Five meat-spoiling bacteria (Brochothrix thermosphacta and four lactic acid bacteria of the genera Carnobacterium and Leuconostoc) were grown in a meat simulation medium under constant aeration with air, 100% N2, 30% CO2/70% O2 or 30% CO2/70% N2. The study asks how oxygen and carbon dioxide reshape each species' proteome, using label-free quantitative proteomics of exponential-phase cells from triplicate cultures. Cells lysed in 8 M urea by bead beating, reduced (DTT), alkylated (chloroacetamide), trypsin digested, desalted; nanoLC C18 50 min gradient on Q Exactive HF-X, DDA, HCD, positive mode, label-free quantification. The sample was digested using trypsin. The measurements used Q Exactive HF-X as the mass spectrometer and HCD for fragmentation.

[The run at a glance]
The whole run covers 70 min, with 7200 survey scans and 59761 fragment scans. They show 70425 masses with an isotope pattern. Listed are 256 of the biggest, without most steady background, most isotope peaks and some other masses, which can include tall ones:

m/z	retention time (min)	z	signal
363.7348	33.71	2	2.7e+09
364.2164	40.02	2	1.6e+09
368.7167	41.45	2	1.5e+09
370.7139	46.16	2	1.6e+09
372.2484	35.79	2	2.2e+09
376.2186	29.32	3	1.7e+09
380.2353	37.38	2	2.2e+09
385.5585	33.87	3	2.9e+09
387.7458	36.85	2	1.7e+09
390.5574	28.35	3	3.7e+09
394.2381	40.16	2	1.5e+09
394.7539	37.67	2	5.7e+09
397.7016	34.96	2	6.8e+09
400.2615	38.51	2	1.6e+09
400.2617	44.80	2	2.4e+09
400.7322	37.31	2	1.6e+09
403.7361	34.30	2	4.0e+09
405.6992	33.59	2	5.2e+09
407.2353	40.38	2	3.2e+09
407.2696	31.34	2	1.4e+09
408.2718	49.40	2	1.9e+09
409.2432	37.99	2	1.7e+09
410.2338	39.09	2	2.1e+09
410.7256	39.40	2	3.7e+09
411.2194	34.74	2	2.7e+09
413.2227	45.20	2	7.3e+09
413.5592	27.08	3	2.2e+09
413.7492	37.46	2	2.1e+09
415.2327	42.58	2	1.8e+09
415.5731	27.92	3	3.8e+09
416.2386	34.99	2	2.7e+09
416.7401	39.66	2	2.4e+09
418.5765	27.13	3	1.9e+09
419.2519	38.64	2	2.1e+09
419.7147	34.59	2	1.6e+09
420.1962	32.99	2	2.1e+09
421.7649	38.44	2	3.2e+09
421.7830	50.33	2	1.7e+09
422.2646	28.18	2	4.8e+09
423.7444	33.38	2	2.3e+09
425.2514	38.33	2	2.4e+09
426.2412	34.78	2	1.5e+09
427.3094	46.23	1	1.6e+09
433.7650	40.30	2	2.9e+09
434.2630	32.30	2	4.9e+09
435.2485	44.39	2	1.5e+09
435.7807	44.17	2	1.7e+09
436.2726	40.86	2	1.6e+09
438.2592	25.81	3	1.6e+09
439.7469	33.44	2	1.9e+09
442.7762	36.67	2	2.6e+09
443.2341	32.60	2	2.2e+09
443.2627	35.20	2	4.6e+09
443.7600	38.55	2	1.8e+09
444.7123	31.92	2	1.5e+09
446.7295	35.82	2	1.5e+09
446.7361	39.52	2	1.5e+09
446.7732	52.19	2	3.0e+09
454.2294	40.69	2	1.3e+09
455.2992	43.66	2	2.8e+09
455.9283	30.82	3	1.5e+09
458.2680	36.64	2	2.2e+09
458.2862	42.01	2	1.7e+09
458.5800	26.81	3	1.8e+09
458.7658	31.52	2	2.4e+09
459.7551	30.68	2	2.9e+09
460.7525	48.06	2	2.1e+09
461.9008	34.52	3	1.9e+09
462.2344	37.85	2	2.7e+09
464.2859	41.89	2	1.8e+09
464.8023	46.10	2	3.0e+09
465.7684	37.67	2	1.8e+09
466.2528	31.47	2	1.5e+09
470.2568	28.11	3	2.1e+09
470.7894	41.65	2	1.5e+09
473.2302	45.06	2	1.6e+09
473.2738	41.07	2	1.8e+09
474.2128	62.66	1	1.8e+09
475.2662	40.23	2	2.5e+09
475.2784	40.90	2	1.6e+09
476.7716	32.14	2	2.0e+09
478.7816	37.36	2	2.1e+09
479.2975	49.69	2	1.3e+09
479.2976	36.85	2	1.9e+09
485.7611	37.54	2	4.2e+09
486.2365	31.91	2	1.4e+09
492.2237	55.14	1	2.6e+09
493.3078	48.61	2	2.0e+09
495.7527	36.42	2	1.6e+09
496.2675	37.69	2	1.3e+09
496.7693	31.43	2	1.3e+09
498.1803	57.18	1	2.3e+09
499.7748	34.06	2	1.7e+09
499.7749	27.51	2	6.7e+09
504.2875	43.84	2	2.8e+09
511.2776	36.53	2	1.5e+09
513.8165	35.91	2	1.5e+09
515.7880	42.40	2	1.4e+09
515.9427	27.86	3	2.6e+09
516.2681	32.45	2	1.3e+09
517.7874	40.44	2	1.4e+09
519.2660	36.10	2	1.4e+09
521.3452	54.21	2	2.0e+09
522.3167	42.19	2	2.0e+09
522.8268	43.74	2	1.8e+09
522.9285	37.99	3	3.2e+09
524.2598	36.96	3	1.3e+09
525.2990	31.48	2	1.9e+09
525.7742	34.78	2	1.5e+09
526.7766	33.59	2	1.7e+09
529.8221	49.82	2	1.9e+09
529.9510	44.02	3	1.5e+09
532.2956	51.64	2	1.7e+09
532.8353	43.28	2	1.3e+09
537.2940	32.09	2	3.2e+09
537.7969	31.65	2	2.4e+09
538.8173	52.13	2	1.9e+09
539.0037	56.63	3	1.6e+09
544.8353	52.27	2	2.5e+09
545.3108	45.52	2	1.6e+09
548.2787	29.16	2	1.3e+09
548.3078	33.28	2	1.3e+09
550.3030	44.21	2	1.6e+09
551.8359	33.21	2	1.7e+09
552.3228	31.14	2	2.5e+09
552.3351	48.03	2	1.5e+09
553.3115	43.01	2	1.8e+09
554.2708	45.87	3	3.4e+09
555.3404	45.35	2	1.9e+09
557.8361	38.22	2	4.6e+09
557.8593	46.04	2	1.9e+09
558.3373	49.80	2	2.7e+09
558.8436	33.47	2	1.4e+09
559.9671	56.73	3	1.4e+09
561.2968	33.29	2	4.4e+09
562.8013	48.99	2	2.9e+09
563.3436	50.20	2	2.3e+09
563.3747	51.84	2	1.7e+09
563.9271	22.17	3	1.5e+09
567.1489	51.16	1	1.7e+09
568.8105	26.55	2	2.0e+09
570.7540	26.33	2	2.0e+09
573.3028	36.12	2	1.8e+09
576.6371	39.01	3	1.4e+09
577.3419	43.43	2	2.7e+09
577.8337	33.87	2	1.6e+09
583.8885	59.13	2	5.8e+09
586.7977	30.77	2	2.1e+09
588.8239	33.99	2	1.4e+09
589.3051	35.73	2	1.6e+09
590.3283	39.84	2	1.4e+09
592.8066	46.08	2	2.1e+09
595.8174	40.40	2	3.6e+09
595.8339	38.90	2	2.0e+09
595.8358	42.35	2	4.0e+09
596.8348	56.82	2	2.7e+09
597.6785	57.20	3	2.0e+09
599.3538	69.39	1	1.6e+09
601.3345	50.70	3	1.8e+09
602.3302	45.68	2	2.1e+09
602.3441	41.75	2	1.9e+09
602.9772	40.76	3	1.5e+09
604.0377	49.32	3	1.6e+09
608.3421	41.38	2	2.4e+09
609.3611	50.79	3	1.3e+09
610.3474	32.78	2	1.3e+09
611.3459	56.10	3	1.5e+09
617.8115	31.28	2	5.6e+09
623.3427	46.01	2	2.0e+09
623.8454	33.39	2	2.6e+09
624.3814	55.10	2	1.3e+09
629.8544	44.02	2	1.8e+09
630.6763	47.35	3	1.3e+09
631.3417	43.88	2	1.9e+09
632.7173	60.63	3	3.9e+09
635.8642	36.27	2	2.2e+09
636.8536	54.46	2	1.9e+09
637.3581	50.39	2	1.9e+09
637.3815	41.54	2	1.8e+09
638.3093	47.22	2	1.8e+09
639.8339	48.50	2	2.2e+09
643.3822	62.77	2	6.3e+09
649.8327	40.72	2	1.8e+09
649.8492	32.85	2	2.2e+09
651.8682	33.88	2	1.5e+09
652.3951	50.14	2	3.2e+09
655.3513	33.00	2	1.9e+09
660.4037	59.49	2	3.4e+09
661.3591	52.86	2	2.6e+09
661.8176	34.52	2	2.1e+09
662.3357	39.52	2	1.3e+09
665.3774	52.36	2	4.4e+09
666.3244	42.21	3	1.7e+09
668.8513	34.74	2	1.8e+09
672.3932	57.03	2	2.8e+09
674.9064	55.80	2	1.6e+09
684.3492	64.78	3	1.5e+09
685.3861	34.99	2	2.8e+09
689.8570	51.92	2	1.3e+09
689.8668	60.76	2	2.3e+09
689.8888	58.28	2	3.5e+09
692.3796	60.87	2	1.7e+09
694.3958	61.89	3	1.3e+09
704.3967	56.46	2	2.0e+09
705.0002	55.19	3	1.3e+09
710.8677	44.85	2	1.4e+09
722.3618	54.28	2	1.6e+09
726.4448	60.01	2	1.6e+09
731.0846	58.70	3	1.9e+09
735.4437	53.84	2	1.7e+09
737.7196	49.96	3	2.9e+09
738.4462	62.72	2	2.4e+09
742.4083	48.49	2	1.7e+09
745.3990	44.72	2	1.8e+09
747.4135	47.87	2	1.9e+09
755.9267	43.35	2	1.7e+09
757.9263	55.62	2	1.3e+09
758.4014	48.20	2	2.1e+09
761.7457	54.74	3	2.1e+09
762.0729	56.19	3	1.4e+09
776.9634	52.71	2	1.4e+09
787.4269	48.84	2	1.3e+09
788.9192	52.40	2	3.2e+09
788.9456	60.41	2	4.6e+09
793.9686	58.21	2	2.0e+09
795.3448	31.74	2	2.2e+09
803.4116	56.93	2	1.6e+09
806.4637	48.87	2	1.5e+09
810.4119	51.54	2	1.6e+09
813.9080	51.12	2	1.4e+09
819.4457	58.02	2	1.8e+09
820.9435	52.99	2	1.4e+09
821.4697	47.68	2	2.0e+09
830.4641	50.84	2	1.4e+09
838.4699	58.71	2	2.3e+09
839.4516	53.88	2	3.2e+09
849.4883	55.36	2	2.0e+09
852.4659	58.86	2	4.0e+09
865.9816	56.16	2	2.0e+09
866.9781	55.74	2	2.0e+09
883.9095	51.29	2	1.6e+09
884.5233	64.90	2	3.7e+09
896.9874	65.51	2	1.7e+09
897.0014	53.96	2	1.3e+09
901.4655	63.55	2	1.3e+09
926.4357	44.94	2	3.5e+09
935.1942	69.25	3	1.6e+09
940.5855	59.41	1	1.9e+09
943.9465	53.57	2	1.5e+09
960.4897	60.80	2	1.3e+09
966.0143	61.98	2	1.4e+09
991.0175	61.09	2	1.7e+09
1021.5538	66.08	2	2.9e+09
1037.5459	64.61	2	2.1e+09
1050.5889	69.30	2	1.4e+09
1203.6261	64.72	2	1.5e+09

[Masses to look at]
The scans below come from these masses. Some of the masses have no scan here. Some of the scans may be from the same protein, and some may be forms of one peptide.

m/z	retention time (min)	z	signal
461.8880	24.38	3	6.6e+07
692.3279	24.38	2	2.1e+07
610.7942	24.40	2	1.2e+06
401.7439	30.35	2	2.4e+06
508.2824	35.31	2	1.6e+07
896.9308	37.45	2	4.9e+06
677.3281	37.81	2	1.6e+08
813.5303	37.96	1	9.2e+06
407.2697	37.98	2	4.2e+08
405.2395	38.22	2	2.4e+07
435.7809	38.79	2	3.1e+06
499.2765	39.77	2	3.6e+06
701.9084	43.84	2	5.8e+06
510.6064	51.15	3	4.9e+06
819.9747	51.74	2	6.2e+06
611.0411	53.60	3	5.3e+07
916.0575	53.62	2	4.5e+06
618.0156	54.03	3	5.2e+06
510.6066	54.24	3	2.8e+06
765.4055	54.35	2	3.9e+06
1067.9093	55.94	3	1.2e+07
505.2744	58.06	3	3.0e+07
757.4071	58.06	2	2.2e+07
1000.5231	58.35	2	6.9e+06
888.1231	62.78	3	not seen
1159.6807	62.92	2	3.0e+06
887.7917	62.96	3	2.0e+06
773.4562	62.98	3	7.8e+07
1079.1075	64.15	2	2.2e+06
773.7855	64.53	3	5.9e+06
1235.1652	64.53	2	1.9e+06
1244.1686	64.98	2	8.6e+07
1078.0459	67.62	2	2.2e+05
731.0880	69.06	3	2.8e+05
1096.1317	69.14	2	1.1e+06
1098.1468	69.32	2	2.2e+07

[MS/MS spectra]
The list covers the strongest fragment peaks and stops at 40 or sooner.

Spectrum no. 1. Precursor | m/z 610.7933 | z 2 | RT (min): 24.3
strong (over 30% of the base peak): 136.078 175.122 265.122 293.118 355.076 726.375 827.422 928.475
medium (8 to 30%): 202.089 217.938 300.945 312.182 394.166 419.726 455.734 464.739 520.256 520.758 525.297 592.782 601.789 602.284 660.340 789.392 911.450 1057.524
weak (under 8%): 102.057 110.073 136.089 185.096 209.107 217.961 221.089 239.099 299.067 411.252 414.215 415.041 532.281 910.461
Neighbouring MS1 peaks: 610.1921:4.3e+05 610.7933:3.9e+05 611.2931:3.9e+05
Assigned peaks:
| m/z | ion |
|---|---|
| 175.122 | y1 |
| 312.182 | y2 |
| 411.252 | y3 |
| 525.297 | y4 |
| 726.375 | y6 |
| 827.422 | y7 |
| 414.215 | y7(2+) |
| 928.475 | y8 |
| 464.739 | y8(2+) |
| 1057.524 | y9 |
| 293.118 | b2 |
| 394.166 | b3 |
| 910.461 | y8-H2O |
| 911.450 | y8-NH3 |
| 455.734 | y8-H2O(2+) |
| 520.256 | y9-H2O(2+) |
| 265.122 | a2 |
| 601.789 | parent-H2O(2+) |
| 602.284 | parent-NH3(2+) |
| 102.057 | immonium E |
| 110.073 | immonium H |
| 136.078 | immonium Y |
| 520.758 | y9-H2O(2+) isotope |
Putative peptide: YETTNSNVHR
Estimated confidence: 99%
Other contenders: none close
From: Cysteine desulfurase (sufS, A0A1D2JWC2)

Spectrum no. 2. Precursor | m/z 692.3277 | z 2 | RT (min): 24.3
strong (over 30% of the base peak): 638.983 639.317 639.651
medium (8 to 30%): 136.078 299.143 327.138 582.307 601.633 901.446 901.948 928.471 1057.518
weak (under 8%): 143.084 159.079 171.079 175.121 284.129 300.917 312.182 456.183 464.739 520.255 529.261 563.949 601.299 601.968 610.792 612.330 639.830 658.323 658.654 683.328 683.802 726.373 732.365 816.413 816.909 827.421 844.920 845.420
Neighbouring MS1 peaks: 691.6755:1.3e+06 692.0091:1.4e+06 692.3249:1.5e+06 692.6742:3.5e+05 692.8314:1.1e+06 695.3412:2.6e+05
Compared with scan 1, this peptide measures about 163.07 Da heavier. The two peak together, so the shorter may have broken off the longer in the ion source. Recurring here: scan 1's y1, y2, y6, y7, y8, y8(2+) and y9. Moved by the same mass: scan 1's b2 to 456.183 (b3 here).
Assigned peaks:
| m/z | ion |
|---|---|
| 175.121 | y1 |
| 312.182 | y2 |
| 612.330 | y5 |
| 726.373 | y6 |
| 827.421 | y7 |
| 928.471 | y8 |
| 464.739 | y8(2+) |
| 1057.518 | y9 |
| 529.261 | y9(2+) |
| 610.792 | y10(2+) |
| 327.138 | b2 |
| 456.183 | b3 |
| 520.255 | y9-H2O(2+) |
| 299.143 | a2 |
| 683.328 | parent-H2O(2+) |
| 136.078 | immonium Y |
Putative peptide: YYETTNSNVHR
Estimated confidence: 99%
Other contenders: none close
From: Cysteine desulfurase (sufS, A0A1D2JWC2)

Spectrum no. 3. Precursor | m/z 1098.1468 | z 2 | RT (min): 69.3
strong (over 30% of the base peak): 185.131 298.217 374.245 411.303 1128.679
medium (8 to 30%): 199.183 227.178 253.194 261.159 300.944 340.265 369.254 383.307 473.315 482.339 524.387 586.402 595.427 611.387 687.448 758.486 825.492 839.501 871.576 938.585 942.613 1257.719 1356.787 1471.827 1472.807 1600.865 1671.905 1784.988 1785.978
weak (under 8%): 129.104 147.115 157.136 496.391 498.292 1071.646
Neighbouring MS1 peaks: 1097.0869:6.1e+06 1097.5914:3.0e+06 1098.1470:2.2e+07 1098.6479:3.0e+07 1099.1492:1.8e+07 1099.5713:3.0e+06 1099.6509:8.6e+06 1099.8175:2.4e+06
Assigned peaks:
| m/z | ion |
|---|---|
| 147.115 | y1 |
| 261.159 | y2 |
| 374.245 | y3 |
| 473.315 | y4 |
| 586.402 | y5 |
| 687.448 | y6 |
| 758.486 | y7 |
| 871.576 | y8 |
| 942.613 | y9 |
| 1128.679 | y11 |
| 1257.719 | y12 |
| 1356.787 | y13 |
| 1471.827 | y14 |
| 1600.865 | y15 |
| 1671.905 | y16 |
| 1784.988 | y17 |
| 185.131 | b2 |
| 298.217 | b3 |
| 411.303 | b4 |
| 524.387 | b5 |
| 595.427 | b6 |
| 839.501 | b8 |
| 129.104 | y1-H2O |
| 157.136 | a2 |
| 383.307 | a4 |
| 496.391 | a5 |
| 199.183 | int. LL-CO |
| 227.178 | int. LL |
| 340.265 | int. LLI |
| 1785.978 | y17 isotope |
Putative peptide: ALLIIAEDVEGEALATLVLNK
Estimated confidence: 99%
Other contenders: none close
From: Chaperonin GroEL (groL, A0A1D2LTB7)

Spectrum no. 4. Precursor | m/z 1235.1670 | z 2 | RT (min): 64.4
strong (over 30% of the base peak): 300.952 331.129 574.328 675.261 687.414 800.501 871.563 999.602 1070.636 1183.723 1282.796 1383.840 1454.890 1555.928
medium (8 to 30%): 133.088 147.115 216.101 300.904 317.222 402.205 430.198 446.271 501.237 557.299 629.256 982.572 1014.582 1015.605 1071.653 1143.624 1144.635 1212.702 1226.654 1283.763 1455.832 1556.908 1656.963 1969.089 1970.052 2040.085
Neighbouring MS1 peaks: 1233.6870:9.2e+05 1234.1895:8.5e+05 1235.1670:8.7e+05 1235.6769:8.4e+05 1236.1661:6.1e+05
Assigned peaks:
| m/z | ion |
|---|---|
| 147.115 | y1 |
| 317.222 | y3 |
| 446.271 | y4 |
| 574.328 | y5 |
| 687.414 | y6 |
| 800.501 | y7 |
| 999.602 | y9 |
| 1070.636 | y10 |
| 1183.723 | y11 |
| 1282.796 | y12 |
| 1383.840 | y13 |
| 1454.890 | y14 |
| 1555.928 | y15 |
| 1656.963 | y16 |
| 1969.089 | y20 |
| 216.101 | b2 |
| 331.129 | b3 |
| 430.198 | b4 |
| 501.237 | b5 |
| 557.299 | y5-NH3 |
| 982.572 | y9-NH3 |
| 402.205 | a4 |
| 1226.654 | parent-NH3(2+) |
Putative peptide: TNDVAGD[Dehydrated]GTTTATVLAQALIQEGLK
Estimated confidence: 45%
Other contenders: TNDVAGDGT[Dehydrated]TTATVLAQALIQEGLK 35%
The doubt is over which residue is modified.
From: Chaperonin GroEL (groL, A0A1D2LTB7)

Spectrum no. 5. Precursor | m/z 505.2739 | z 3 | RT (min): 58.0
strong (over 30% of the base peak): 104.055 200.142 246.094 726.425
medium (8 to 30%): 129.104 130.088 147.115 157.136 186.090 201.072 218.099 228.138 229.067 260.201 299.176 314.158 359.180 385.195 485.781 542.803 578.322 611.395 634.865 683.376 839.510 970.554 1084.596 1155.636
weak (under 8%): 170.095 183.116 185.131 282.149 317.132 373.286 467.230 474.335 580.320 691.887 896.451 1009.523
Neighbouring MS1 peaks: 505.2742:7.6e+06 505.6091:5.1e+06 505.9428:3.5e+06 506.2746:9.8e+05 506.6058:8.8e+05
Assigned peaks:
| m/z | ion |
|---|---|
| 147.115 | y1 |
| 260.201 | y2 |
| 373.286 | y3 |
| 474.335 | y4 |
| 611.395 | y5 |
| 726.425 | y6 |
| 839.510 | y7 |
| 970.554 | y8 |
| 485.781 | y8(2+) |
| 1084.596 | y9 |
| 542.803 | y9(2+) |
| 1155.636 | y10 |
| 578.322 | y10(2+) |
| 634.865 | y11(2+) |
| 691.887 | y12(2+) |
| 246.094 | b2 |
| 359.180 | b3 |
| 129.104 | y1-H2O |
| 130.088 | y1-NH3 |
| 683.376 | y12-NH3(2+) |
| 229.067 | b2-NH3 |
| 218.099 | a2 |
| 157.136 | int. LA-CO |
| 185.131 | int. LA |
| 186.090 | int. AN |
| 200.142 | int. NL-CO |
| 228.138 | int. NL |
| 299.176 | int. NLA |
| 317.132 | int. ANM |
| 467.230 | int. IDHT |
| 104.055 | immonium M |
Putative peptide: MNLANMIDHTLLK
Estimated confidence: 99%
Other contenders: none close
From: Deoxyribose-phosphate aldolase (deoC, A0A1D2K9D2)

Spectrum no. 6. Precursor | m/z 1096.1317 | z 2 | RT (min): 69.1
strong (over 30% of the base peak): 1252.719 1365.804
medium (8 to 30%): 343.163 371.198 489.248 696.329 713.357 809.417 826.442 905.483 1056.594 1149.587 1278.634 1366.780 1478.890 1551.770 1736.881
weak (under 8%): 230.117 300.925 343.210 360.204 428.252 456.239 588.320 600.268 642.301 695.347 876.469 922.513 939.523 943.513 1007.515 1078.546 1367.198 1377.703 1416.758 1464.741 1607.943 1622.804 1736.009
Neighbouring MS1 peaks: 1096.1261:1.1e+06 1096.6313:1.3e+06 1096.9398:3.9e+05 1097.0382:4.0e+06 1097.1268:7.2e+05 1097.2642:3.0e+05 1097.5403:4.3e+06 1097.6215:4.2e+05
Assigned peaks:
| m/z | ion |
|---|---|
| 360.204 | y3 |
| 489.248 | y4 |
| 588.320 | y5 |
| 943.513 | y8 |
| 1056.594 | y9 |
| 1252.719 | y11 |
| 1365.804 | y12 |
| 1478.890 | y13 |
| 1607.943 | y14 |
| 1736.009 | y15 |
| 343.163 | b3 |
| 713.357 | b6 |
| 826.442 | b7 |
| 939.523 | b8 |
| 695.347 | b6-H2O |
| 696.329 | b6-NH3 |
| 809.417 | b7-NH3 |
| 371.198 | int. IQE |
Putative peptide: IN[Deamidated]NIQEILPVLQQVVEQGR
Estimated confidence: 55%
Other contenders: INN[Deamidated]IQEILPVLQQVVEQGR 40%
The doubt is over which residue is modified.
From: Chaperonin GroEL (groL, A0A1D2LTB7)

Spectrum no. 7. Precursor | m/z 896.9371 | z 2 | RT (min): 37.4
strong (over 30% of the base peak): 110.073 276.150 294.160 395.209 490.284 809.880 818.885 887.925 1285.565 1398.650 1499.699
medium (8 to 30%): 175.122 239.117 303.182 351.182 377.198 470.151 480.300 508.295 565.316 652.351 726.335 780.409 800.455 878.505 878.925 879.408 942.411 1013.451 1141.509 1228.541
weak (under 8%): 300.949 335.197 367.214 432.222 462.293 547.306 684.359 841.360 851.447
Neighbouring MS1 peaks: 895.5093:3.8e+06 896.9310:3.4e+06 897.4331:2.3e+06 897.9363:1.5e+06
Assigned peaks:
| m/z | ion |
|---|---|
| 175.122 | y1 |
| 303.182 | y3 |
| 432.222 | y4 |
| 726.335 | y6 |
| 841.360 | y7 |
| 942.411 | y8 |
| 1013.451 | y9 |
| 1141.509 | y10 |
| 1228.541 | y11 |
| 1285.565 | y12 |
| 1398.650 | y13 |
| 1499.699 | y14 |
| 818.885 | y15(2+) |
| 294.160 | b3 |
| 395.209 | b4 |
| 508.295 | b5 |
| 565.316 | b6 |
| 652.351 | b7 |
| 780.409 | b8 |
| 851.447 | b9 |
| 809.880 | y15-H2O(2+) |
| 276.150 | b3-H2O |
| 377.198 | b4-H2O |
| 490.284 | b5-H2O |
| 547.306 | b6-H2O |
| 367.214 | a4 |
| 480.300 | a5 |
| 887.925 | parent-H2O(2+) |
| 239.117 | int. HT |
| 110.073 | immonium H |
Putative peptide: GVHTLGSQATDMYEGAR
Estimated confidence: 90%
Other contenders: none close
From: Cysteine desulfurase (sufS, A0A1D2JWC2)

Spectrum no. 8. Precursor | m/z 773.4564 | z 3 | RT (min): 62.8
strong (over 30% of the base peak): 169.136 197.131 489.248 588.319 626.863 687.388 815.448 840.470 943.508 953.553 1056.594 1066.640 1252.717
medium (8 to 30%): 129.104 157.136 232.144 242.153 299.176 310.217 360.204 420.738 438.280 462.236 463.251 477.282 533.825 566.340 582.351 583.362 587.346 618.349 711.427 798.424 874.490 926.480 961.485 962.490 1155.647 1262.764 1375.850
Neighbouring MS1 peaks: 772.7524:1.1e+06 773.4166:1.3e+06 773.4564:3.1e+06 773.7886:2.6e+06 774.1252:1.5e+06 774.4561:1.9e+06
Assigned peaks:
| m/z | ion |
|---|---|
| 232.144 | y2 |
| 360.204 | y3 |
| 489.248 | y4 |
| 588.319 | y5 |
| 687.388 | y6 |
| 815.448 | y7 |
| 943.508 | y8 |
| 1056.594 | y9 |
| 1252.717 | y11 |
| 626.863 | y11(2+) |
| 583.362 | b5 |
| 711.427 | b6 |
| 840.470 | b7 |
| 420.738 | b7(2+) |
| 953.553 | b8 |
| 477.282 | b8(2+) |
| 1066.640 | b9 |
| 533.825 | b9(2+) |
| 582.351 | b10(2+) |
| 1262.764 | b11 |
| 1375.850 | b12 |
| 798.424 | y7-NH3 |
| 926.480 | y8-NH3 |
| 463.251 | y8-H2O(2+) |
| 618.349 | y11-NH3(2+) |
| 566.340 | b5-NH3 |
| 169.136 | int. PV-CO |
| 197.131 | int. PV |
| 242.153 | int. IQ |
| 310.217 | int. LPV |
| 438.280 | int. PVLQ |
Putative peptide: KINNIQEILPVLQQVVEQGR
Estimated confidence: 99%
Other contenders: none close
From: Chaperonin GroEL (groL, A0A1D2LTB7)

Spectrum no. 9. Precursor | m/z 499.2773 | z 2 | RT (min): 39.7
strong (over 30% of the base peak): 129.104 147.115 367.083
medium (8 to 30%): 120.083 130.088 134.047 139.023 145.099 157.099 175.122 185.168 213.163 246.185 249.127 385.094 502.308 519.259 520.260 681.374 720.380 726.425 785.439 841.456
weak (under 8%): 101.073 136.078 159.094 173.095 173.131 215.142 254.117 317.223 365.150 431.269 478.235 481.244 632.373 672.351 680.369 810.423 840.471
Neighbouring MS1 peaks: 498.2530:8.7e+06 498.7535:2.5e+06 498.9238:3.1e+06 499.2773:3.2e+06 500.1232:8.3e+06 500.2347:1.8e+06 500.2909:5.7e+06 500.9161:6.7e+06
Assigned peaks:
| m/z | ion |
|---|---|
| 147.115 | y1 |
| 246.185 | y2 |
| 317.223 | y3 |
| 431.269 | y4 |
| 502.308 | y5 |
| 726.425 | y7 |
| 841.456 | y8 |
| 157.099 | b2 |
| 130.088 | y1-NH3 |
| 254.117 | b3-H2O |
| 365.150 | b4-H2O |
| 478.235 | b5-H2O |
| 129.104 | a2 |
Putative peptide: GVDQ[Ammonia-loss]LANAVK
Estimated confidence: 75%
Other contenders: none close
From: Chaperonin GroEL (groL, A0A1D2LTB7), if the peptide is right

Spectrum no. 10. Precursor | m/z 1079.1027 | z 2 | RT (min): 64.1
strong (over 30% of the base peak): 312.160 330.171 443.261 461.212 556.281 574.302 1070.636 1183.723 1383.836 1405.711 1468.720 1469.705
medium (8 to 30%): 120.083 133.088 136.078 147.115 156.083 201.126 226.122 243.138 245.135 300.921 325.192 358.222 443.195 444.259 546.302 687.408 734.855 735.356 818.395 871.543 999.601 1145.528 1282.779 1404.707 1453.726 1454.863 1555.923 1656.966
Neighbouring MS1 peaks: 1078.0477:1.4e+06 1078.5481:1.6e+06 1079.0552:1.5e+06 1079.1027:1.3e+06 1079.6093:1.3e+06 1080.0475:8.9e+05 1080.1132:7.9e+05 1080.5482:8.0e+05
Assigned peaks:
| m/z | ion |
|---|---|
| 147.115 | y1 |
| 687.408 | y6 |
| 871.543 | y8 |
| 999.601 | y9 |
| 1070.636 | y10 |
| 1183.723 | y11 |
| 1282.779 | y12 |
| 1383.836 | y13 |
| 1454.863 | y14 |
| 1555.923 | y15 |
| 1656.966 | y16 |
Putative peptide: VAGDGTTTATVLAQALIQEGLK
Estimated confidence: 90%
Other contenders: none close
From: Chaperonin GroEL (groL, A0A1D2LTB7)

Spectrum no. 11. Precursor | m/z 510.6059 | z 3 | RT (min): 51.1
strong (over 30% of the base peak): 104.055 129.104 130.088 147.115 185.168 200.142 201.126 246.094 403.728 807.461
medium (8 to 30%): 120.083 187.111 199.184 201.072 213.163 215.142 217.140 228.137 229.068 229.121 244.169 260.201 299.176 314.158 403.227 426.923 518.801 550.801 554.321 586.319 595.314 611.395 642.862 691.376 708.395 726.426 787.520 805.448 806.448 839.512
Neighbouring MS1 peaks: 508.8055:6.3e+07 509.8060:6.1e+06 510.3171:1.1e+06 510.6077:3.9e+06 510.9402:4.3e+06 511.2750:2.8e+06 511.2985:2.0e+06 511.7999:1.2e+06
Relative to scan 5, this peptide measures about 16.00 Da heavier. Recurring here: that scan's b2, y1, y2, y5, y6 and y7. Shifted by that mass, divided by the ion's charge: that scan's y9(2+) to 550.801, y10(2+) to 586.319, y11(2+) to 642.862.
Assigned peaks:
| m/z | ion |
|---|---|
| 147.115 | y1 |
| 260.201 | y2 |
| 611.395 | y5 |
| 726.426 | y6 |
| 839.512 | y7 |
| 550.801 | y9(2+) |
| 586.319 | y10(2+) |
| 642.862 | y11(2+) |
| 246.094 | b2 |
| 129.104 | y1-H2O |
| 130.088 | y1-NH3 |
| 518.801 | y9-CH4SO(2+) |
| 554.321 | y10-CH4SO(2+) |
| 691.376 | y12-NH3(2+) |
| 229.068 | b2-NH3 |
| 299.176 | int. NLA |
| 104.055 | immonium M |
Putative peptide: MNLANM[Oxidation]IDHTLLK
Estimated confidence: 99%
Other contenders: none close
From: Deoxyribose-phosphate aldolase (deoC, A0A1D2K9D2)

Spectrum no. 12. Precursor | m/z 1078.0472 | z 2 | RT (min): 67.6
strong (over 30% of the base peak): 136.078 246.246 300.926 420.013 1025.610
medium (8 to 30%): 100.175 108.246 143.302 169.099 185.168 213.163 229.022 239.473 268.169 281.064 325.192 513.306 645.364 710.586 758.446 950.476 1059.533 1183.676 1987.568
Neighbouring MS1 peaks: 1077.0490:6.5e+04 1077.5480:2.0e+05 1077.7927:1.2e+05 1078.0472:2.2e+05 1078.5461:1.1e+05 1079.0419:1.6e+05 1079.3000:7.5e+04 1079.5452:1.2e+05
Assigned peaks: -
Putative peptide: not identified

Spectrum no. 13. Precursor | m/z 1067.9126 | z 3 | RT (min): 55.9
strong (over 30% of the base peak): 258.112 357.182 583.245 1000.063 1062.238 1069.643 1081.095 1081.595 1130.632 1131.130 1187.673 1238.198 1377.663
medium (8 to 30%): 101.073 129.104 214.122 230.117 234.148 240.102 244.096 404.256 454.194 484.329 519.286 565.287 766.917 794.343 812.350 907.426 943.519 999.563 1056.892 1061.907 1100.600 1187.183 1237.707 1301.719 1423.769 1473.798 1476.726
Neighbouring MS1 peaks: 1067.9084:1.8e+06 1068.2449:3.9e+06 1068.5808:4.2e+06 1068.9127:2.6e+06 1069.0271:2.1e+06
Assigned peaks:
| m/z | ion |
|---|---|
| 234.148 | y2 |
| 404.256 | y4 |
| 519.286 | y5 |
| 1069.643 | y10 |
| 999.563 | y19(2+) |
| 1081.095 | y20(2+) |
| 1130.632 | y21(2+) |
| 1187.183 | y22(2+) |
| 1237.707 | y23(2+) |
| 1301.719 | y24(2+) |
| 258.112 | b2 |
| 357.182 | b3 |
| 129.104 | y1-H2O |
| 240.102 | b2-H2O |
| 583.245 | b5-NH3 |
| 812.350 | b7-NH3 |
| 101.073 | a1 |
| 230.117 | a2 |
| 1061.907 | parent-H2O(3+) |
| 1062.238 | parent-NH3(3+) |
| 214.122 | int. VN |
| 244.096 | int. NE |
| 1000.063 | y19(2+) isotope |
| 1081.595 | y20(2+) isotope |
| 1131.130 | y21(2+) isotope |
| 1238.198 | y23(2+) isotope |
Putative peptide: QEVNEQTLVYLDNAATSQKPQIVIDAVSK
Estimated confidence: 90%
Other contenders: none close
From: Cysteine desulfurase (sufS, A0A1D2JWC2)

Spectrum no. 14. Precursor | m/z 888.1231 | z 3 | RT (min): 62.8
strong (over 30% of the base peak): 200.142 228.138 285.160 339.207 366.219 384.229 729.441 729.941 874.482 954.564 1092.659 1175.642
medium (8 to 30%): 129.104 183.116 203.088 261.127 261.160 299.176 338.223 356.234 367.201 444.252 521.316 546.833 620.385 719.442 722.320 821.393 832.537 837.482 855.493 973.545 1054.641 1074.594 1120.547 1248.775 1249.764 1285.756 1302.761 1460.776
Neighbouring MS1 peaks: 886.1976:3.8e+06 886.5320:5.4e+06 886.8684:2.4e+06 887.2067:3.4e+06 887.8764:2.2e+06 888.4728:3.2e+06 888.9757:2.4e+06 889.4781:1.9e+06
Assigned peaks:
| m/z | ion |
|---|---|
| 722.320 | y6 |
| 821.393 | y7 |
| 1120.547 | y10 |
Putative peptide: QSIAQVAAVSAGSQEIGELVAEAM[Oxidation]ER at M+2
Estimated confidence: 35%
Other contenders: QSIAQVAAVSAGSQ[Deamidated]EIGELVAEAM[Oxidation]ER at M+1 10%; QSIAQ[Deamidated]VAAVSAGSQEIGELVAEAM[Oxidation]ER at M+1 10%
The 1 Da shift has two readings: isotope or deamidation.
From: Chaperonin GroEL (groL, A0A1D2LTB7), if the peptide is right

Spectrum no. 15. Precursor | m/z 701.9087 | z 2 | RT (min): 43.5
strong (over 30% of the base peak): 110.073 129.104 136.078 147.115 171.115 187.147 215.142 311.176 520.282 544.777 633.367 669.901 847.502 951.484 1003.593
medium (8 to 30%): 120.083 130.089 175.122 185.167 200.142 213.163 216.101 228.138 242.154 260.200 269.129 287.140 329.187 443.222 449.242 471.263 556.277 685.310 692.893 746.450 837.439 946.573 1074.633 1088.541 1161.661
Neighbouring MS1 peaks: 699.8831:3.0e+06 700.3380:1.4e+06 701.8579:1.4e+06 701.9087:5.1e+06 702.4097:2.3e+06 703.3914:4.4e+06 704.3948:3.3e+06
Assigned peaks:
| m/z | ion |
|---|---|
| 147.115 | y1 |
| 449.242 | y5 |
| 520.282 | y6 |
| 633.367 | y7 |
| 746.450 | y8 |
| 847.502 | y9 |
| 946.573 | y10 |
| 1003.593 | y11 |
| 1074.633 | y12 |
| 1161.661 | y13 |
| 171.115 | b2 |
| 242.154 | b3 |
| 329.187 | b4 |
| 129.104 | y1-H2O |
| 130.089 | y1-NH3 |
| 311.176 | b4-H2O |
| 187.147 | int. TI-CO |
| 215.142 | int. TI |
| 216.101 | int. GAS |
| 228.138 | int. AGV |
| 287.140 | int. GASA |
Putative peptide: IGASAGVTIIAGGTSK
Estimated confidence: 99%
Other contenders: none close
From: Deoxyribose-phosphate aldolase (deoC, A0A1D2K9D2)

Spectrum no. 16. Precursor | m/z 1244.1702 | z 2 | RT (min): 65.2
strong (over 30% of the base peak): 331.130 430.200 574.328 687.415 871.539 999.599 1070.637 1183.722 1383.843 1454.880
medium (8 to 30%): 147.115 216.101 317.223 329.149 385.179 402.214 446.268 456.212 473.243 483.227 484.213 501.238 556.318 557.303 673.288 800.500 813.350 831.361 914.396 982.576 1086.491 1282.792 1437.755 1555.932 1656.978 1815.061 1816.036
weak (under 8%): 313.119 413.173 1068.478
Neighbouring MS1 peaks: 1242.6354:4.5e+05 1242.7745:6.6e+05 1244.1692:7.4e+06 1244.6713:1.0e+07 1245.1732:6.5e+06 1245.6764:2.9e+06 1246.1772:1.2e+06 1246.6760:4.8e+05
Against scan 10, this peptide measures about 330.14 Da heavier. Recurring here: scan 10's y9, y10, y11, y12, y13, y14, y15 and y16.
Assigned peaks:
| m/z | ion |
|---|---|
| 147.115 | y1 |
| 317.223 | y3 |
| 446.268 | y4 |
| 574.328 | y5 |
| 687.415 | y6 |
| 800.500 | y7 |
| 871.539 | y8 |
| 999.599 | y9 |
| 1070.637 | y10 |
| 1183.722 | y11 |
| 1282.792 | y12 |
| 1383.843 | y13 |
| 1454.880 | y14 |
| 1555.932 | y15 |
| 1656.978 | y16 |
| 1815.061 | y18 |
| 216.101 | b2 |
| 331.130 | b3 |
| 430.200 | b4 |
| 501.238 | b5 |
| 673.288 | b7 |
| 831.361 | b9 |
| 556.318 | y5-H2O |
| 557.303 | y5-NH3 |
| 982.576 | y9-NH3 |
| 313.119 | b3-H2O |
| 413.173 | b4-NH3 |
| 483.227 | b5-H2O |
| 484.213 | b5-NH3 |
| 813.350 | b9-H2O |
| 914.396 | b10-H2O |
| 1086.491 | b12-H2O |
| 473.243 | a5 |
| 329.149 | int. NDV |
Putative peptide: TNDVAGDGTTTATVLAQALIQEGLK
Estimated confidence: 99%
Other contenders: none close
From: Chaperonin GroEL (groL, A0A1D2LTB7)

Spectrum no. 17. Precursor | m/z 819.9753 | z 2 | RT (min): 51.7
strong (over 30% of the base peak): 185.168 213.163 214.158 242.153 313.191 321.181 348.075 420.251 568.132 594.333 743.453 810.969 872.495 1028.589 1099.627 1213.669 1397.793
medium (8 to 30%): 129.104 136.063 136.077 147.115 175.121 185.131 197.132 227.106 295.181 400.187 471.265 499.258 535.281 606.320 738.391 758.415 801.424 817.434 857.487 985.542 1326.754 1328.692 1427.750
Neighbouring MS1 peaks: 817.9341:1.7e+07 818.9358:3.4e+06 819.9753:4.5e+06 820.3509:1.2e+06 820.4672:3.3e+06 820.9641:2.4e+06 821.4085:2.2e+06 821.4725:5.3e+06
Assigned peaks:
| m/z | ion |
|---|---|
| 175.121 | y1 |
| 743.453 | y7 |
| 872.495 | y8 |
| 1028.589 | y10 |
| 1099.627 | y11 |
| 1213.669 | y12 |
| 1326.754 | y13 |
| 1397.793 | y14 |
| 242.153 | b2 |
| 313.191 | b3 |
| 295.181 | b3-H2O |
| 594.333 | b6-NH3 |
| 214.158 | a2 |
| 810.969 | parent-H2O(2+) |
| 185.131 | int. IA |
| 185.168 | int. VI-CO |
| 213.163 | int. VI |
Putative peptide: QIALNAGVEGAVIVER
Estimated confidence: 98%
Other contenders: none close
From: Chaperonin GroEL (groL, A0A1D2LTB7)

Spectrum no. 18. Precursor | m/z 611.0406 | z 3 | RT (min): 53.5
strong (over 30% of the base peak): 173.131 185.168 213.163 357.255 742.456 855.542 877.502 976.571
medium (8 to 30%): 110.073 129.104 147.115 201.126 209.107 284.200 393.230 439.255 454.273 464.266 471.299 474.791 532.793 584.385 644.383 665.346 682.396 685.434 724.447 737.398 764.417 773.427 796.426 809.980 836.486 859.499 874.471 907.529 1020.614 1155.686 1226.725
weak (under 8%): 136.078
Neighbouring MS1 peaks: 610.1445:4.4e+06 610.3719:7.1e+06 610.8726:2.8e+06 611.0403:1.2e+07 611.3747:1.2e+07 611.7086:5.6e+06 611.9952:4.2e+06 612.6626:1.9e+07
Assigned peaks:
| m/z | ion |
|---|---|
| 147.115 | y1 |
| 357.255 | y3 |
| 471.299 | y4 |
| 584.385 | y5 |
| 685.434 | y6 |
| 742.456 | y7 |
| 855.542 | y8 |
| 1155.686 | y11 |
| 1226.725 | y12 |
| 682.396 | y13(2+) |
| 809.980 | y16(2+) |
| 213.163 | b2 |
| 284.200 | b3 |
| 877.502 | b9 |
| 439.255 | b9(2+) |
| 976.571 | b10 |
| 129.104 | y1-H2O |
| 454.273 | y4-NH3 |
| 724.447 | y7-H2O |
| 185.168 | a2 |
| 209.107 | int. AH |
| 393.230 | int. ALAH |
| 110.073 | immonium H |
Putative peptide: IVALAHASNVLGTINPIK
Estimated confidence: 99%
Other contenders: none close
From: Cysteine desulfurase (sufS, A0A1D2JWC2)

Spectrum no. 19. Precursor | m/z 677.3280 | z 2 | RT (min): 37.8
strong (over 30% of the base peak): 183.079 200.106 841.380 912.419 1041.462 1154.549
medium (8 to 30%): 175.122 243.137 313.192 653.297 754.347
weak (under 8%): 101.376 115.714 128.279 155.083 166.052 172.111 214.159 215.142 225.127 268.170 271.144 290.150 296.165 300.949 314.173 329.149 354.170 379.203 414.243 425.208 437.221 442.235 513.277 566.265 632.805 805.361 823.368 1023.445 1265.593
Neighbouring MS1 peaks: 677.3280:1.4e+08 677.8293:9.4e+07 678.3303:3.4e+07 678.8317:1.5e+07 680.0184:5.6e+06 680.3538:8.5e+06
Assigned peaks:
| m/z | ion |
|---|---|
| 175.122 | y1 |
| 290.150 | y2 |
| 437.221 | y3 |
| 566.265 | y4 |
| 653.297 | y5 |
| 754.347 | y6 |
| 841.380 | y7 |
| 912.419 | y8 |
| 1041.462 | y9 |
| 1154.549 | y10 |
| 200.106 | b2 |
| 313.192 | b3 |
| 442.235 | b4 |
| 513.277 | b5 |
| 823.368 | y7-H2O |
| 1023.445 | y9-H2O |
| 1265.593 | y11-NH3 |
| 632.805 | y11-H2O(2+) |
| 183.079 | b2-NH3 |
| 296.165 | b3-NH3 |
| 425.208 | b4-NH3 |
| 172.111 | a2 |
| 414.243 | a4 |
| 215.142 | int. LE-CO |
| 225.127 | int. LE-H2O |
| 243.137 | int. LE |
| 314.173 | int. LEA |
Putative peptide: AQLEASTSEFDR
Estimated confidence: 99%
Other contenders: none close
From: Chaperonin GroEL (groL, A0A1D2LTB7)

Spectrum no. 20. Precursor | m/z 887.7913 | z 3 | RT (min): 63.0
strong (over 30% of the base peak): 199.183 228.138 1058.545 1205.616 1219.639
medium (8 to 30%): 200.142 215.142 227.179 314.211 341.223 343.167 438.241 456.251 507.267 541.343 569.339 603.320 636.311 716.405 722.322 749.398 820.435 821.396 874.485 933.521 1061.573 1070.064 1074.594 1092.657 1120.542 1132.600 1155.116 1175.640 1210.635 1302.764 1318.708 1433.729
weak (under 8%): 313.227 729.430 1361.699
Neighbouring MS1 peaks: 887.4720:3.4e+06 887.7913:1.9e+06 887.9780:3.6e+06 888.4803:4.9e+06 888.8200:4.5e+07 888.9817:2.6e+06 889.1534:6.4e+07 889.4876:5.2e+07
Assigned peaks:
| m/z | ion |
|---|---|
| 722.322 | y6 |
| 821.396 | y7 |
| 1120.542 | y10 |
Putative peptide: QSIAQVAAVSAGSQEIGELVAEAM[Oxidation]ER at M+1
Estimated confidence: 45%
Other contenders: none close
From: Chaperonin GroEL (groL, A0A1D2LTB7), if the peptide is right

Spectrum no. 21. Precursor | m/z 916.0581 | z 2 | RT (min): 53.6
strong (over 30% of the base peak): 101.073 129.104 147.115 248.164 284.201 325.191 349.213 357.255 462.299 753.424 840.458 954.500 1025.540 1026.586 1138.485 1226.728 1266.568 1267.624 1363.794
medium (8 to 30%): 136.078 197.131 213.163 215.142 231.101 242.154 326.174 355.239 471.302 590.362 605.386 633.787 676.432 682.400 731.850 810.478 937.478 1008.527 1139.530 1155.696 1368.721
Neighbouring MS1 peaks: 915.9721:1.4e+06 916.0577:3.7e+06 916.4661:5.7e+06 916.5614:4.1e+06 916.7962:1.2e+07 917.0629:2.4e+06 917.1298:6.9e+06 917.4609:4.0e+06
Same neutral mass as scan 18, in a different charge state and at about the same time. The peaks in common include scan 18's b2, b3, y1, y3, y4, y11, y12 and y13(2+).
Assigned peaks:
| m/z | ion |
|---|---|
| 147.115 | y1 |
| 357.255 | y3 |
| 471.302 | y4 |
| 1155.696 | y11 |
| 1226.728 | y12 |
| 1363.794 | y13 |
| 682.400 | y13(2+) |
| 213.163 | b2 |
| 284.201 | b3 |
| 605.386 | b6 |
| 129.104 | y1-H2O |
| 325.191 | int. INP |
| 355.239 | int. VALA |
Putative peptide: IVALAHASNVLGTINPIK
Estimated confidence: 90%
Other contenders: none close
From: Cysteine desulfurase (sufS, A0A1D2JWC2)

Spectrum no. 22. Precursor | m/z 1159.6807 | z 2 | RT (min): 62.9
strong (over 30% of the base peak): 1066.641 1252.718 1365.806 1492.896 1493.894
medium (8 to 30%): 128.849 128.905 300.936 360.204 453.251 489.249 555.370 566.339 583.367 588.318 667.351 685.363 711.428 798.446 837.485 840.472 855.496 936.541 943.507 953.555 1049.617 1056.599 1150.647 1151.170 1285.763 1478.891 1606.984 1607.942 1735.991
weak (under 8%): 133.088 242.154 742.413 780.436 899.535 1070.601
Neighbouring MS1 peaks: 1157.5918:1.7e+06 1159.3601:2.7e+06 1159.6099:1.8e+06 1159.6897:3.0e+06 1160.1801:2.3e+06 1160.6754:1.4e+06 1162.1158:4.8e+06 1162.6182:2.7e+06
The same neutral mass as scan 8, in a different charge state and at about the same time. Recurring here: that scan's b8, b9, y3, y4, y5, y8, y9 and y11.
Assigned peaks:
| m/z | ion |
|---|---|
| 360.204 | y3 |
| 489.249 | y4 |
| 588.318 | y5 |
| 943.507 | y8 |
| 1056.599 | y9 |
| 1252.718 | y11 |
| 1365.806 | y12 |
| 1478.891 | y13 |
| 1607.942 | y14 |
| 1735.991 | y15 |
| 583.367 | b5 |
| 711.428 | b6 |
| 840.472 | b7 |
| 953.555 | b8 |
| 1066.641 | b9 |
| 453.251 | b4-NH3 |
| 566.339 | b5-NH3 |
| 1049.617 | b9-NH3 |
| 555.370 | a5 |
| 1151.170 | parent-NH3(2+) |
| 242.154 | int. IQ |
Putative peptide: KINNIQEILPVLQQVVEQGR
Estimated confidence: 99%
Other contenders: none close
From: Chaperonin GroEL (groL, A0A1D2LTB7)

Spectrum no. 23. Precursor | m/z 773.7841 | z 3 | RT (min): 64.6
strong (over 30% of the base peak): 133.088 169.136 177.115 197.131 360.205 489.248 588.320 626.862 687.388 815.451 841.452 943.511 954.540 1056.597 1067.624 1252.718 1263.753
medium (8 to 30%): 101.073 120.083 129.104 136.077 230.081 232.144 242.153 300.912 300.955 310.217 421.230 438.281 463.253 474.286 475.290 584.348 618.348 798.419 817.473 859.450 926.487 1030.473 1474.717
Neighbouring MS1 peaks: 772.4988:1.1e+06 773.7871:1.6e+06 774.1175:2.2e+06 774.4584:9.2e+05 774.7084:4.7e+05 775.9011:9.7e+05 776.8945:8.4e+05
Against scan 8, the neutral mass is about 0.98 Da heavier. Shared peaks include that scan's y4, y5, y6, y7, y8, y9, y11 and y11(2+). Moved by the same mass, divided by the ion's charge: scan 8's b5 to 584.348, b7 to 841.452, b7(2+) to 421.230, b8 to 954.540, b9 to 1067.624.
Assigned peaks:
| m/z | ion |
|---|---|
| 232.144 | y2 |
| 360.205 | y3 |
| 489.248 | y4 |
| 588.320 | y5 |
| 687.388 | y6 |
| 815.451 | y7 |
| 943.511 | y8 |
| 1056.597 | y9 |
| 1252.718 | y11 |
| 626.862 | y11(2+) |
| 584.348 | b5 |
| 841.452 | b7 |
| 421.230 | b7(2+) |
| 954.540 | b8 |
| 1067.624 | b9 |
| 1263.753 | b11 |
| 798.419 | y7-NH3 |
| 926.487 | y8-NH3 |
| 463.253 | y8-H2O(2+) |
| 618.348 | y11-NH3(2+) |
| 169.136 | int. PV-CO |
| 197.131 | int. PV |
| 230.081 | int. N[Deamidated]N |
| 242.153 | int. IQ |
| 310.217 | int. LPV |
| 438.281 | int. PVLQ |
| 101.073 | immonium Q |
Putative peptide: KIN[Deamidated]NIQEILPVLQQVVEQGR
Estimated confidence: 55%
Other contenders: KINN[Deamidated]IQEILPVLQQVVEQGR 40%
The doubt is over which residue is modified.
From: Chaperonin GroEL (groL, A0A1D2LTB7)

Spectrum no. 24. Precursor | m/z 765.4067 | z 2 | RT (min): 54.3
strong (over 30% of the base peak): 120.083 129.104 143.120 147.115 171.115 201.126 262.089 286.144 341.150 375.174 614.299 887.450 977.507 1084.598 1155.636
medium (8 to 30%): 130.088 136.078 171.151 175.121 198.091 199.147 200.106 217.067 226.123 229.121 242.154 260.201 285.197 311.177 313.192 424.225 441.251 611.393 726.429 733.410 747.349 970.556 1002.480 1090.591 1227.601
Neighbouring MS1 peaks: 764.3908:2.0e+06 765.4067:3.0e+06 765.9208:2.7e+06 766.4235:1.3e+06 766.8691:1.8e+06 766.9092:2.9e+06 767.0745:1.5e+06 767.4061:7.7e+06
The same neutral mass as scan 11, in a different charge state, but 3 min later. A modification may sit on another residue here, which would move the fragments between the two sites. Shared peaks include scan 11's y1, y2, y5 and y6.
Assigned peaks:
| m/z | ion |
|---|---|
| 147.115 | y1 |
| 260.201 | y2 |
| 611.393 | y5 |
| 726.429 | y6 |
| 970.556 | y8 |
| 1084.598 | y9 |
| 1155.636 | y10 |
| 262.089 | b2 |
| 375.174 | b3 |
| 129.104 | y1-H2O |
| 130.088 | y1-NH3 |
| 198.091 | b2-CH4SO |
| 311.177 | b3-CH4SO |
| 733.410 | parent-CH4SO(2+) |
Putative peptide: M[Oxidation]NLANMIDHTLLK
Estimated confidence: 99%
Other contenders: none close
From: Deoxyribose-phosphate aldolase (deoC, A0A1D2K9D2)

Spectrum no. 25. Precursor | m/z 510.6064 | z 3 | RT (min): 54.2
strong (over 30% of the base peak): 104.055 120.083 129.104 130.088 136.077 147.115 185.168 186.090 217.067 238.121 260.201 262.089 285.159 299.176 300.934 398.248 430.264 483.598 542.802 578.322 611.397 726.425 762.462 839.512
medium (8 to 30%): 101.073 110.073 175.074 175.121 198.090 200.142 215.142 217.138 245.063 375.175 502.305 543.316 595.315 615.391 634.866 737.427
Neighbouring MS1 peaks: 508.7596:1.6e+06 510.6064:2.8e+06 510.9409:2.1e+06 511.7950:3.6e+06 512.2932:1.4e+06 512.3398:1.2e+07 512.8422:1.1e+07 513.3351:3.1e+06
The same neutral mass as scan 24, in a different charge state and at about the same time. Shared peaks include that scan's b2, b3, y1, y2, y5 and y6.
Assigned peaks:
| m/z | ion |
|---|---|
| 147.115 | y1 |
| 260.201 | y2 |
| 611.397 | y5 |
| 726.425 | y6 |
| 839.512 | y7 |
| 542.802 | y9(2+) |
| 578.322 | y10(2+) |
| 634.866 | y11(2+) |
| 262.089 | b2 |
| 375.175 | b3 |
| 129.104 | y1-H2O |
| 130.088 | y1-NH3 |
| 198.090 | b2-CH4SO |
| 245.063 | b2-NH3 |
| 186.090 | int. AN |
| 215.142 | int. TL |
| 299.176 | int. NLA |
| 104.055 | immonium M |
| 110.073 | immonium H |
Putative peptide: M[Oxidation]NLANMIDHTLLK
Estimated confidence: 99%
Other contenders: none close
From: Deoxyribose-phosphate aldolase (deoC, A0A1D2K9D2)

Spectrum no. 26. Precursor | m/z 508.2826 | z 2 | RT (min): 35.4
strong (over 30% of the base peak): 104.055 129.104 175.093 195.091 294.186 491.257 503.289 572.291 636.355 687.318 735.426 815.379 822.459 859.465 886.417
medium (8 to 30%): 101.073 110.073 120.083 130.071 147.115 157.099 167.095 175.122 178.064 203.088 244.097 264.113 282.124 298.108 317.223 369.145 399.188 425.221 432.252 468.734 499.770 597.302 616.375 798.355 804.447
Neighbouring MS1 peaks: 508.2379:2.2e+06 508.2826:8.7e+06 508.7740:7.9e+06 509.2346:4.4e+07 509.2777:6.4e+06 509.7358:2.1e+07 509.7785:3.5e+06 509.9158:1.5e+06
Assigned peaks:
| m/z | ion |
|---|---|
| 147.115 | y1 |
| 317.223 | y3 |
| 432.252 | y4 |
| 503.289 | y5 |
| 616.375 | y6 |
| 859.465 | y8 |
| 157.099 | b2 |
| 129.104 | a2 |
| 499.770 | parent-NH3(2+) |
| 101.073 | immonium Q |
Putative peptide: GVDQLAN[Deamidated]AVK
Estimated confidence: 99%
Other contenders: none close
From: Chaperonin GroEL (groL, A0A1D2LTB7)

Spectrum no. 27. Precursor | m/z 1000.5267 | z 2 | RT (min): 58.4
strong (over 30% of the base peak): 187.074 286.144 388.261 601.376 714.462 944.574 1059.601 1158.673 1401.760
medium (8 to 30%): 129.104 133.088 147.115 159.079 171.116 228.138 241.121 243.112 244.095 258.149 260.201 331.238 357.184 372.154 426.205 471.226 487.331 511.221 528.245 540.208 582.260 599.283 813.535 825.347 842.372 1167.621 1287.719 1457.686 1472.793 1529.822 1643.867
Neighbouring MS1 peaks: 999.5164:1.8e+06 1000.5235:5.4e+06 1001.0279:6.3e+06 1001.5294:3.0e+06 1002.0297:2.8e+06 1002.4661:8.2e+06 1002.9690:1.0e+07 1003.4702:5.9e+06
Assigned peaks:
| m/z | ion |
|---|---|
| 147.115 | y1 |
| 260.201 | y2 |
| 331.238 | y3 |
| 388.261 | y4 |
| 487.331 | y5 |
| 601.376 | y6 |
| 714.462 | y7 |
| 813.535 | y8 |
| 944.574 | y9 |
| 1059.601 | y10 |
| 1158.673 | y11 |
| 1287.719 | y12 |
| 1401.760 | y13 |
| 1472.793 | y14 |
| 1529.822 | y15 |
| 1643.867 | y16 |
| 187.074 | b2 |
| 286.144 | b3 |
| 357.184 | b4 |
| 471.226 | b5 |
| 528.245 | b6 |
| 599.283 | b7 |
| 842.372 | b9 |
| 129.104 | y1-H2O |
| 511.221 | b6-NH3 |
| 582.260 | b7-NH3 |
| 825.347 | b9-NH3 |
| 159.079 | a2 |
| 258.149 | a3 |
| 171.116 | int. AV |
| 228.138 | int. IN |
| 243.112 | int. ANG |
| 244.095 | int. NE |
| 372.154 | int. GANE |
Putative peptide: DAVANGANEVDMVINVGALK
Estimated confidence: 99%
Other contenders: none close
From: Deoxyribose-phosphate aldolase (deoC, A0A1D2K9D2)

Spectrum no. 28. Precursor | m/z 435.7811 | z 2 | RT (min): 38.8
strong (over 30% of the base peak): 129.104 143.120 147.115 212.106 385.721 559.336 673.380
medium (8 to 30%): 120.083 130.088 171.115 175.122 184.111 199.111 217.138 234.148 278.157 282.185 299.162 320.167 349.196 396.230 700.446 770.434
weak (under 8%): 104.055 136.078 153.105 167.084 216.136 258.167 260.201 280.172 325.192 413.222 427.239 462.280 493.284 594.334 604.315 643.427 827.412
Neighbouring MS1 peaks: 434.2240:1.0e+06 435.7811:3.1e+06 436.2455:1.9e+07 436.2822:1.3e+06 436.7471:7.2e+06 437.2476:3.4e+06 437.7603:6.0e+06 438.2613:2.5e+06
Assigned peaks:
| m/z | ion |
|---|---|
| 147.115 | y1 |
| 260.201 | y2 |
| 700.446 | y8 |
| 171.115 | b1 |
| 130.088 | y1-NH3 |
| 143.120 | a1 |
Putative peptide: [Carbamidomethyl]-LGGGVAVIK
Estimated confidence: 30%
Other contenders: PNIKSAIK 5%
More than one sequence is compatible with the scan.
From: Chaperonin GroEL (groL, A0A1D2LTB7), if the peptide is right

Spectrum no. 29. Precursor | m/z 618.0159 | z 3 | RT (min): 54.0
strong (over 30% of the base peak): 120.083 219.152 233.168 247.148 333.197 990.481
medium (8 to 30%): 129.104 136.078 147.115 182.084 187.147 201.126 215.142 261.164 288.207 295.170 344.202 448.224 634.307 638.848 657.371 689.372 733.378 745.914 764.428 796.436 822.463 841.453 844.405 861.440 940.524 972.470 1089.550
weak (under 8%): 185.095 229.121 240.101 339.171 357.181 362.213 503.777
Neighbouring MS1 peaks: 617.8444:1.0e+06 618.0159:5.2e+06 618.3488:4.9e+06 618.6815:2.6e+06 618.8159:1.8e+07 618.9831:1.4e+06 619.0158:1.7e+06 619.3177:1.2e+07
Assigned peaks:
| m/z | ion |
|---|---|
| 147.115 | y1 |
| 638.848 | y11(2+) |
| 689.372 | y12(2+) |
| 745.914 | y13(2+) |
| 796.436 | y14(2+) |
| 261.164 | b2 |
| 362.213 | b3 |
| 129.104 | y1-H2O |
| 1089.550 | y9-NH3 |
| 657.371 | y12-CH4SO(2+) |
| 344.202 | b3-H2O |
| 233.168 | a2 |
| 120.083 | immonium F |
Putative peptide: LFTITGLDNIM[Oxidation]SINRK
Estimated confidence: 90%
Other contenders: none close
From: Anti-sigma factor antagonist (rsbV, A0A1D2K883)
Probably mixed in: FVEQVWDWK, charge 2, m/z 618.81; its peaks: b2 247.148, y2 333.197, y3 448.224, y4 634.307, y5 733.378, y6 861.440, y7 990.481

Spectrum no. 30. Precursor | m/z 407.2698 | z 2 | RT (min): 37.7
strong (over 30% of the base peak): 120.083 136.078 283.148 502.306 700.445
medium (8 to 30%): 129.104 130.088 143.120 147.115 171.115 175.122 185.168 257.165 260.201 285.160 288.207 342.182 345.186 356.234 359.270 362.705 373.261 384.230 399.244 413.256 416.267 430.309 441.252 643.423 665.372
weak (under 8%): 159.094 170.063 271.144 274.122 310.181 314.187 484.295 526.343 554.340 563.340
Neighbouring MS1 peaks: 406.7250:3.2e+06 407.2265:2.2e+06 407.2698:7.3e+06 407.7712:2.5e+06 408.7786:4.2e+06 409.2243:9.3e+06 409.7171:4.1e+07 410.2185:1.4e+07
Assigned peaks:
| m/z | ion |
|---|---|
| 147.115 | y1 |
| 260.201 | y2 |
| 359.270 | y3 |
| 430.309 | y4 |
| 643.423 | y7 |
| 700.445 | y8 |
| 171.115 | b2 |
| 285.160 | b4 |
| 384.230 | b5 |
| 554.340 | b7 |
| 129.104 | y1-H2O |
| 130.088 | y1-NH3 |
| 143.120 | a2 |
| 257.165 | a4 |
| 356.234 | a5 |
| 526.343 | a7 |
| 271.144 | int. GGGV |
Putative peptide: LGGGVAVIK
Estimated confidence: 99%
Other contenders: none close
From: Chaperonin GroEL (groL, A0A1D2LTB7)

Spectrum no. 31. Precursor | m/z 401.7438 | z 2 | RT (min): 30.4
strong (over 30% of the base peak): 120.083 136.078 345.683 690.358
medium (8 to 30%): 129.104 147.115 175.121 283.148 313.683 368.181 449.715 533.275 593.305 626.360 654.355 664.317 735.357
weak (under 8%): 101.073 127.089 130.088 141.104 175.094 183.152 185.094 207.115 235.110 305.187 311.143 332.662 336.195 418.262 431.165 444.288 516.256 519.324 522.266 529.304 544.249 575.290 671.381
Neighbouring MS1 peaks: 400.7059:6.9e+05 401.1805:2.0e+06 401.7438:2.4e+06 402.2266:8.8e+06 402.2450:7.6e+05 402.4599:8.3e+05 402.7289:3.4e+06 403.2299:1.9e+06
Assigned peaks:
| m/z | ion |
|---|---|
| 147.115 | y1 |
| 305.187 | y3 |
| 418.262 | y4 |
| 130.088 | y1-NH3 |
| 671.381 | y7-H2O |
| 336.195 | y7-H2O(2+) |
Putative peptide: ISTT[Dehydrated]ITGK
Estimated confidence: 20%
Other contenders: IST[Dehydrated]TITGK 15%; IS[Dehydrated]TTITGK 5%
The doubt is over which residue is modified.
From: Chaperonin GroEL (groL, A0A1D2LTB7), if the peptide is right

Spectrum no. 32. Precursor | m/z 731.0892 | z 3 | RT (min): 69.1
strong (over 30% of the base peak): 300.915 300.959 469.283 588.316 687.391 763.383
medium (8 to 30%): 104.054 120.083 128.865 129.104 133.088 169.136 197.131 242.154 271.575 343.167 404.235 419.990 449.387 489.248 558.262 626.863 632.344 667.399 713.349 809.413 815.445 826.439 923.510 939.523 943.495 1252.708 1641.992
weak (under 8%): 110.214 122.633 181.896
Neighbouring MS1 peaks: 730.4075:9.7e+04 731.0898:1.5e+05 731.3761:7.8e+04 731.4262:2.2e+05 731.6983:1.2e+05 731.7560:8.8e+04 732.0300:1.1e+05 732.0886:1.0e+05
Relative to scan 22, this peptide measures about 127.10 Da lighter. The peaks in common include that scan's y4, y5, y8 and y11. Shifted by that mass: that scan's b8 to 826.439 (b7 here), b9 to 939.523 (b8 here).
Assigned peaks:
| m/z | ion |
|---|---|
| 489.248 | y4 |
| 588.316 | y5 |
| 687.391 | y6 |
| 815.445 | y7 |
| 943.495 | y8 |
| 1252.708 | y11 |
| 626.863 | y11(2+) |
| 343.167 | b3 |
| 713.349 | b6 |
| 826.439 | b7 |
| 939.523 | b8 |
| 809.413 | b7-NH3 |
| 469.283 | int. VLQQ |
Putative peptide: IN[Deamidated]NIQEILPVLQQVVEQGR
Estimated confidence: 55%
Other contenders: INN[Deamidated]IQEILPVLQQVVEQGR 40%
The doubt is over which residue is modified.
From: Chaperonin GroEL (groL, A0A1D2LTB7)

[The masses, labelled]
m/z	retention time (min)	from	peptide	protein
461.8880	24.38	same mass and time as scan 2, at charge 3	YYETTNSNVHR	sufS
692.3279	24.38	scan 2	YYETTNSNVHR	sufS
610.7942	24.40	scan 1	YETTNSNVHR	sufS
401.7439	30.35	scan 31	ISTT[Dehydrated]ITGK (only a guess)	groL, if the peptide is right
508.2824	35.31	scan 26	GVDQLAN[Deamidated]AVK	groL
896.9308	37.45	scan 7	GVHTLGSQATDMYEGAR	sufS
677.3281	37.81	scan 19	AQLEASTSEFDR	groL
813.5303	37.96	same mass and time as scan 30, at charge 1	LGGGVAVIK	groL
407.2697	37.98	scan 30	LGGGVAVIK	groL
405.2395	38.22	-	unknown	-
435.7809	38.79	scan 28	[Carbamidomethyl]-LGGGVAVIK (only a guess)	groL, if the peptide is right
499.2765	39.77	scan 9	GVDQ[Ammonia-loss]LANAVK (uncertain)	groL, if the peptide is right
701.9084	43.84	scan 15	IGASAGVTIIAGGTSK	deoC
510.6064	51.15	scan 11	MNLANM[Oxidation]IDHTLLK	deoC
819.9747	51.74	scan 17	QIALNAGVEGAVIVER	groL
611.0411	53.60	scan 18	IVALAHASNVLGTINPIK	sufS
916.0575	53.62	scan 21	IVALAHASNVLGTINPIK	sufS
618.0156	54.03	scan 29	LFTITGLDNIM[Oxidation]SINRK	rsbV
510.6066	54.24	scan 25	M[Oxidation]NLANMIDHTLLK	deoC
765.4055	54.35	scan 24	M[Oxidation]NLANMIDHTLLK	deoC
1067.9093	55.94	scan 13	QEVNEQTLVYLDNAATSQKPQIVIDAVSK	sufS
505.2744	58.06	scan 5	MNLANMIDHTLLK	deoC
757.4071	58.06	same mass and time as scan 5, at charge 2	MNLANMIDHTLLK	deoC
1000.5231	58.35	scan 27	DAVANGANEVDMVINVGALK	deoC
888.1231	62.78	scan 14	QSIAQVAAVSAGSQEIGELVAEAM[Oxidation]ER at M+2 (only a guess)	groL, if the peptide is right
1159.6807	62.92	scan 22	KINNIQEILPVLQQVVEQGR	groL
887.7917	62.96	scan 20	QSIAQVAAVSAGSQEIGELVAEAM[Oxidation]ER at M+1 (only a guess)	groL, if the peptide is right
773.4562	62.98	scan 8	KINNIQEILPVLQQVVEQGR	groL
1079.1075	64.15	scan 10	VAGDGTTTATVLAQALIQEGLK	groL
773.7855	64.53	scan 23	KIN[Deamidated]NIQEILPVLQQVVEQGR (site uncertain)	groL
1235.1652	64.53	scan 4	TNDVAGD[Dehydrated]GTTTATVLAQALIQEGLK (site uncertain)	groL
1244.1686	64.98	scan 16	TNDVAGDGTTTATVLAQALIQEGLK	groL
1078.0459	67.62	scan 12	unknown	-
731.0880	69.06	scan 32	IN[Deamidated]NIQEILPVLQQVVEQGR (site uncertain)	groL
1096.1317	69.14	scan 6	IN[Deamidated]NIQEILPVLQQVVEQGR (site uncertain)	groL
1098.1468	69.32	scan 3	ALLIIAEDVEGEALATLVLNK	groL

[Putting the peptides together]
- Scans 1, 2, 7, 13, 18 and 21: 5 peptides of Cysteine desulfurase (sufS, A0A1D2JWC2). These scans cover residues 15-71 and 165-182 of its 410 residues.
- Scans 3, 4, 6, 8, 10, 16, 17, 19, 22, 23, 26, 30 and 32: 9 peptides of Chaperonin GroEL (groL, A0A1D2LTB7). These scans cover residues 18-27, 80-104, 224-264, 349-360, 370-378 and 450-465 of its 542 residues. Scans 9, 14, 20, 28 and 31 may belong here too.
- Scans 5, 11, 15, 24, 25 and 27: 3 peptides of Deoxyribose-phosphate aldolase (deoC, A0A1D2K9D2). These scans cover residues 1-13, 79-98 and 203-218 of its 221 residues.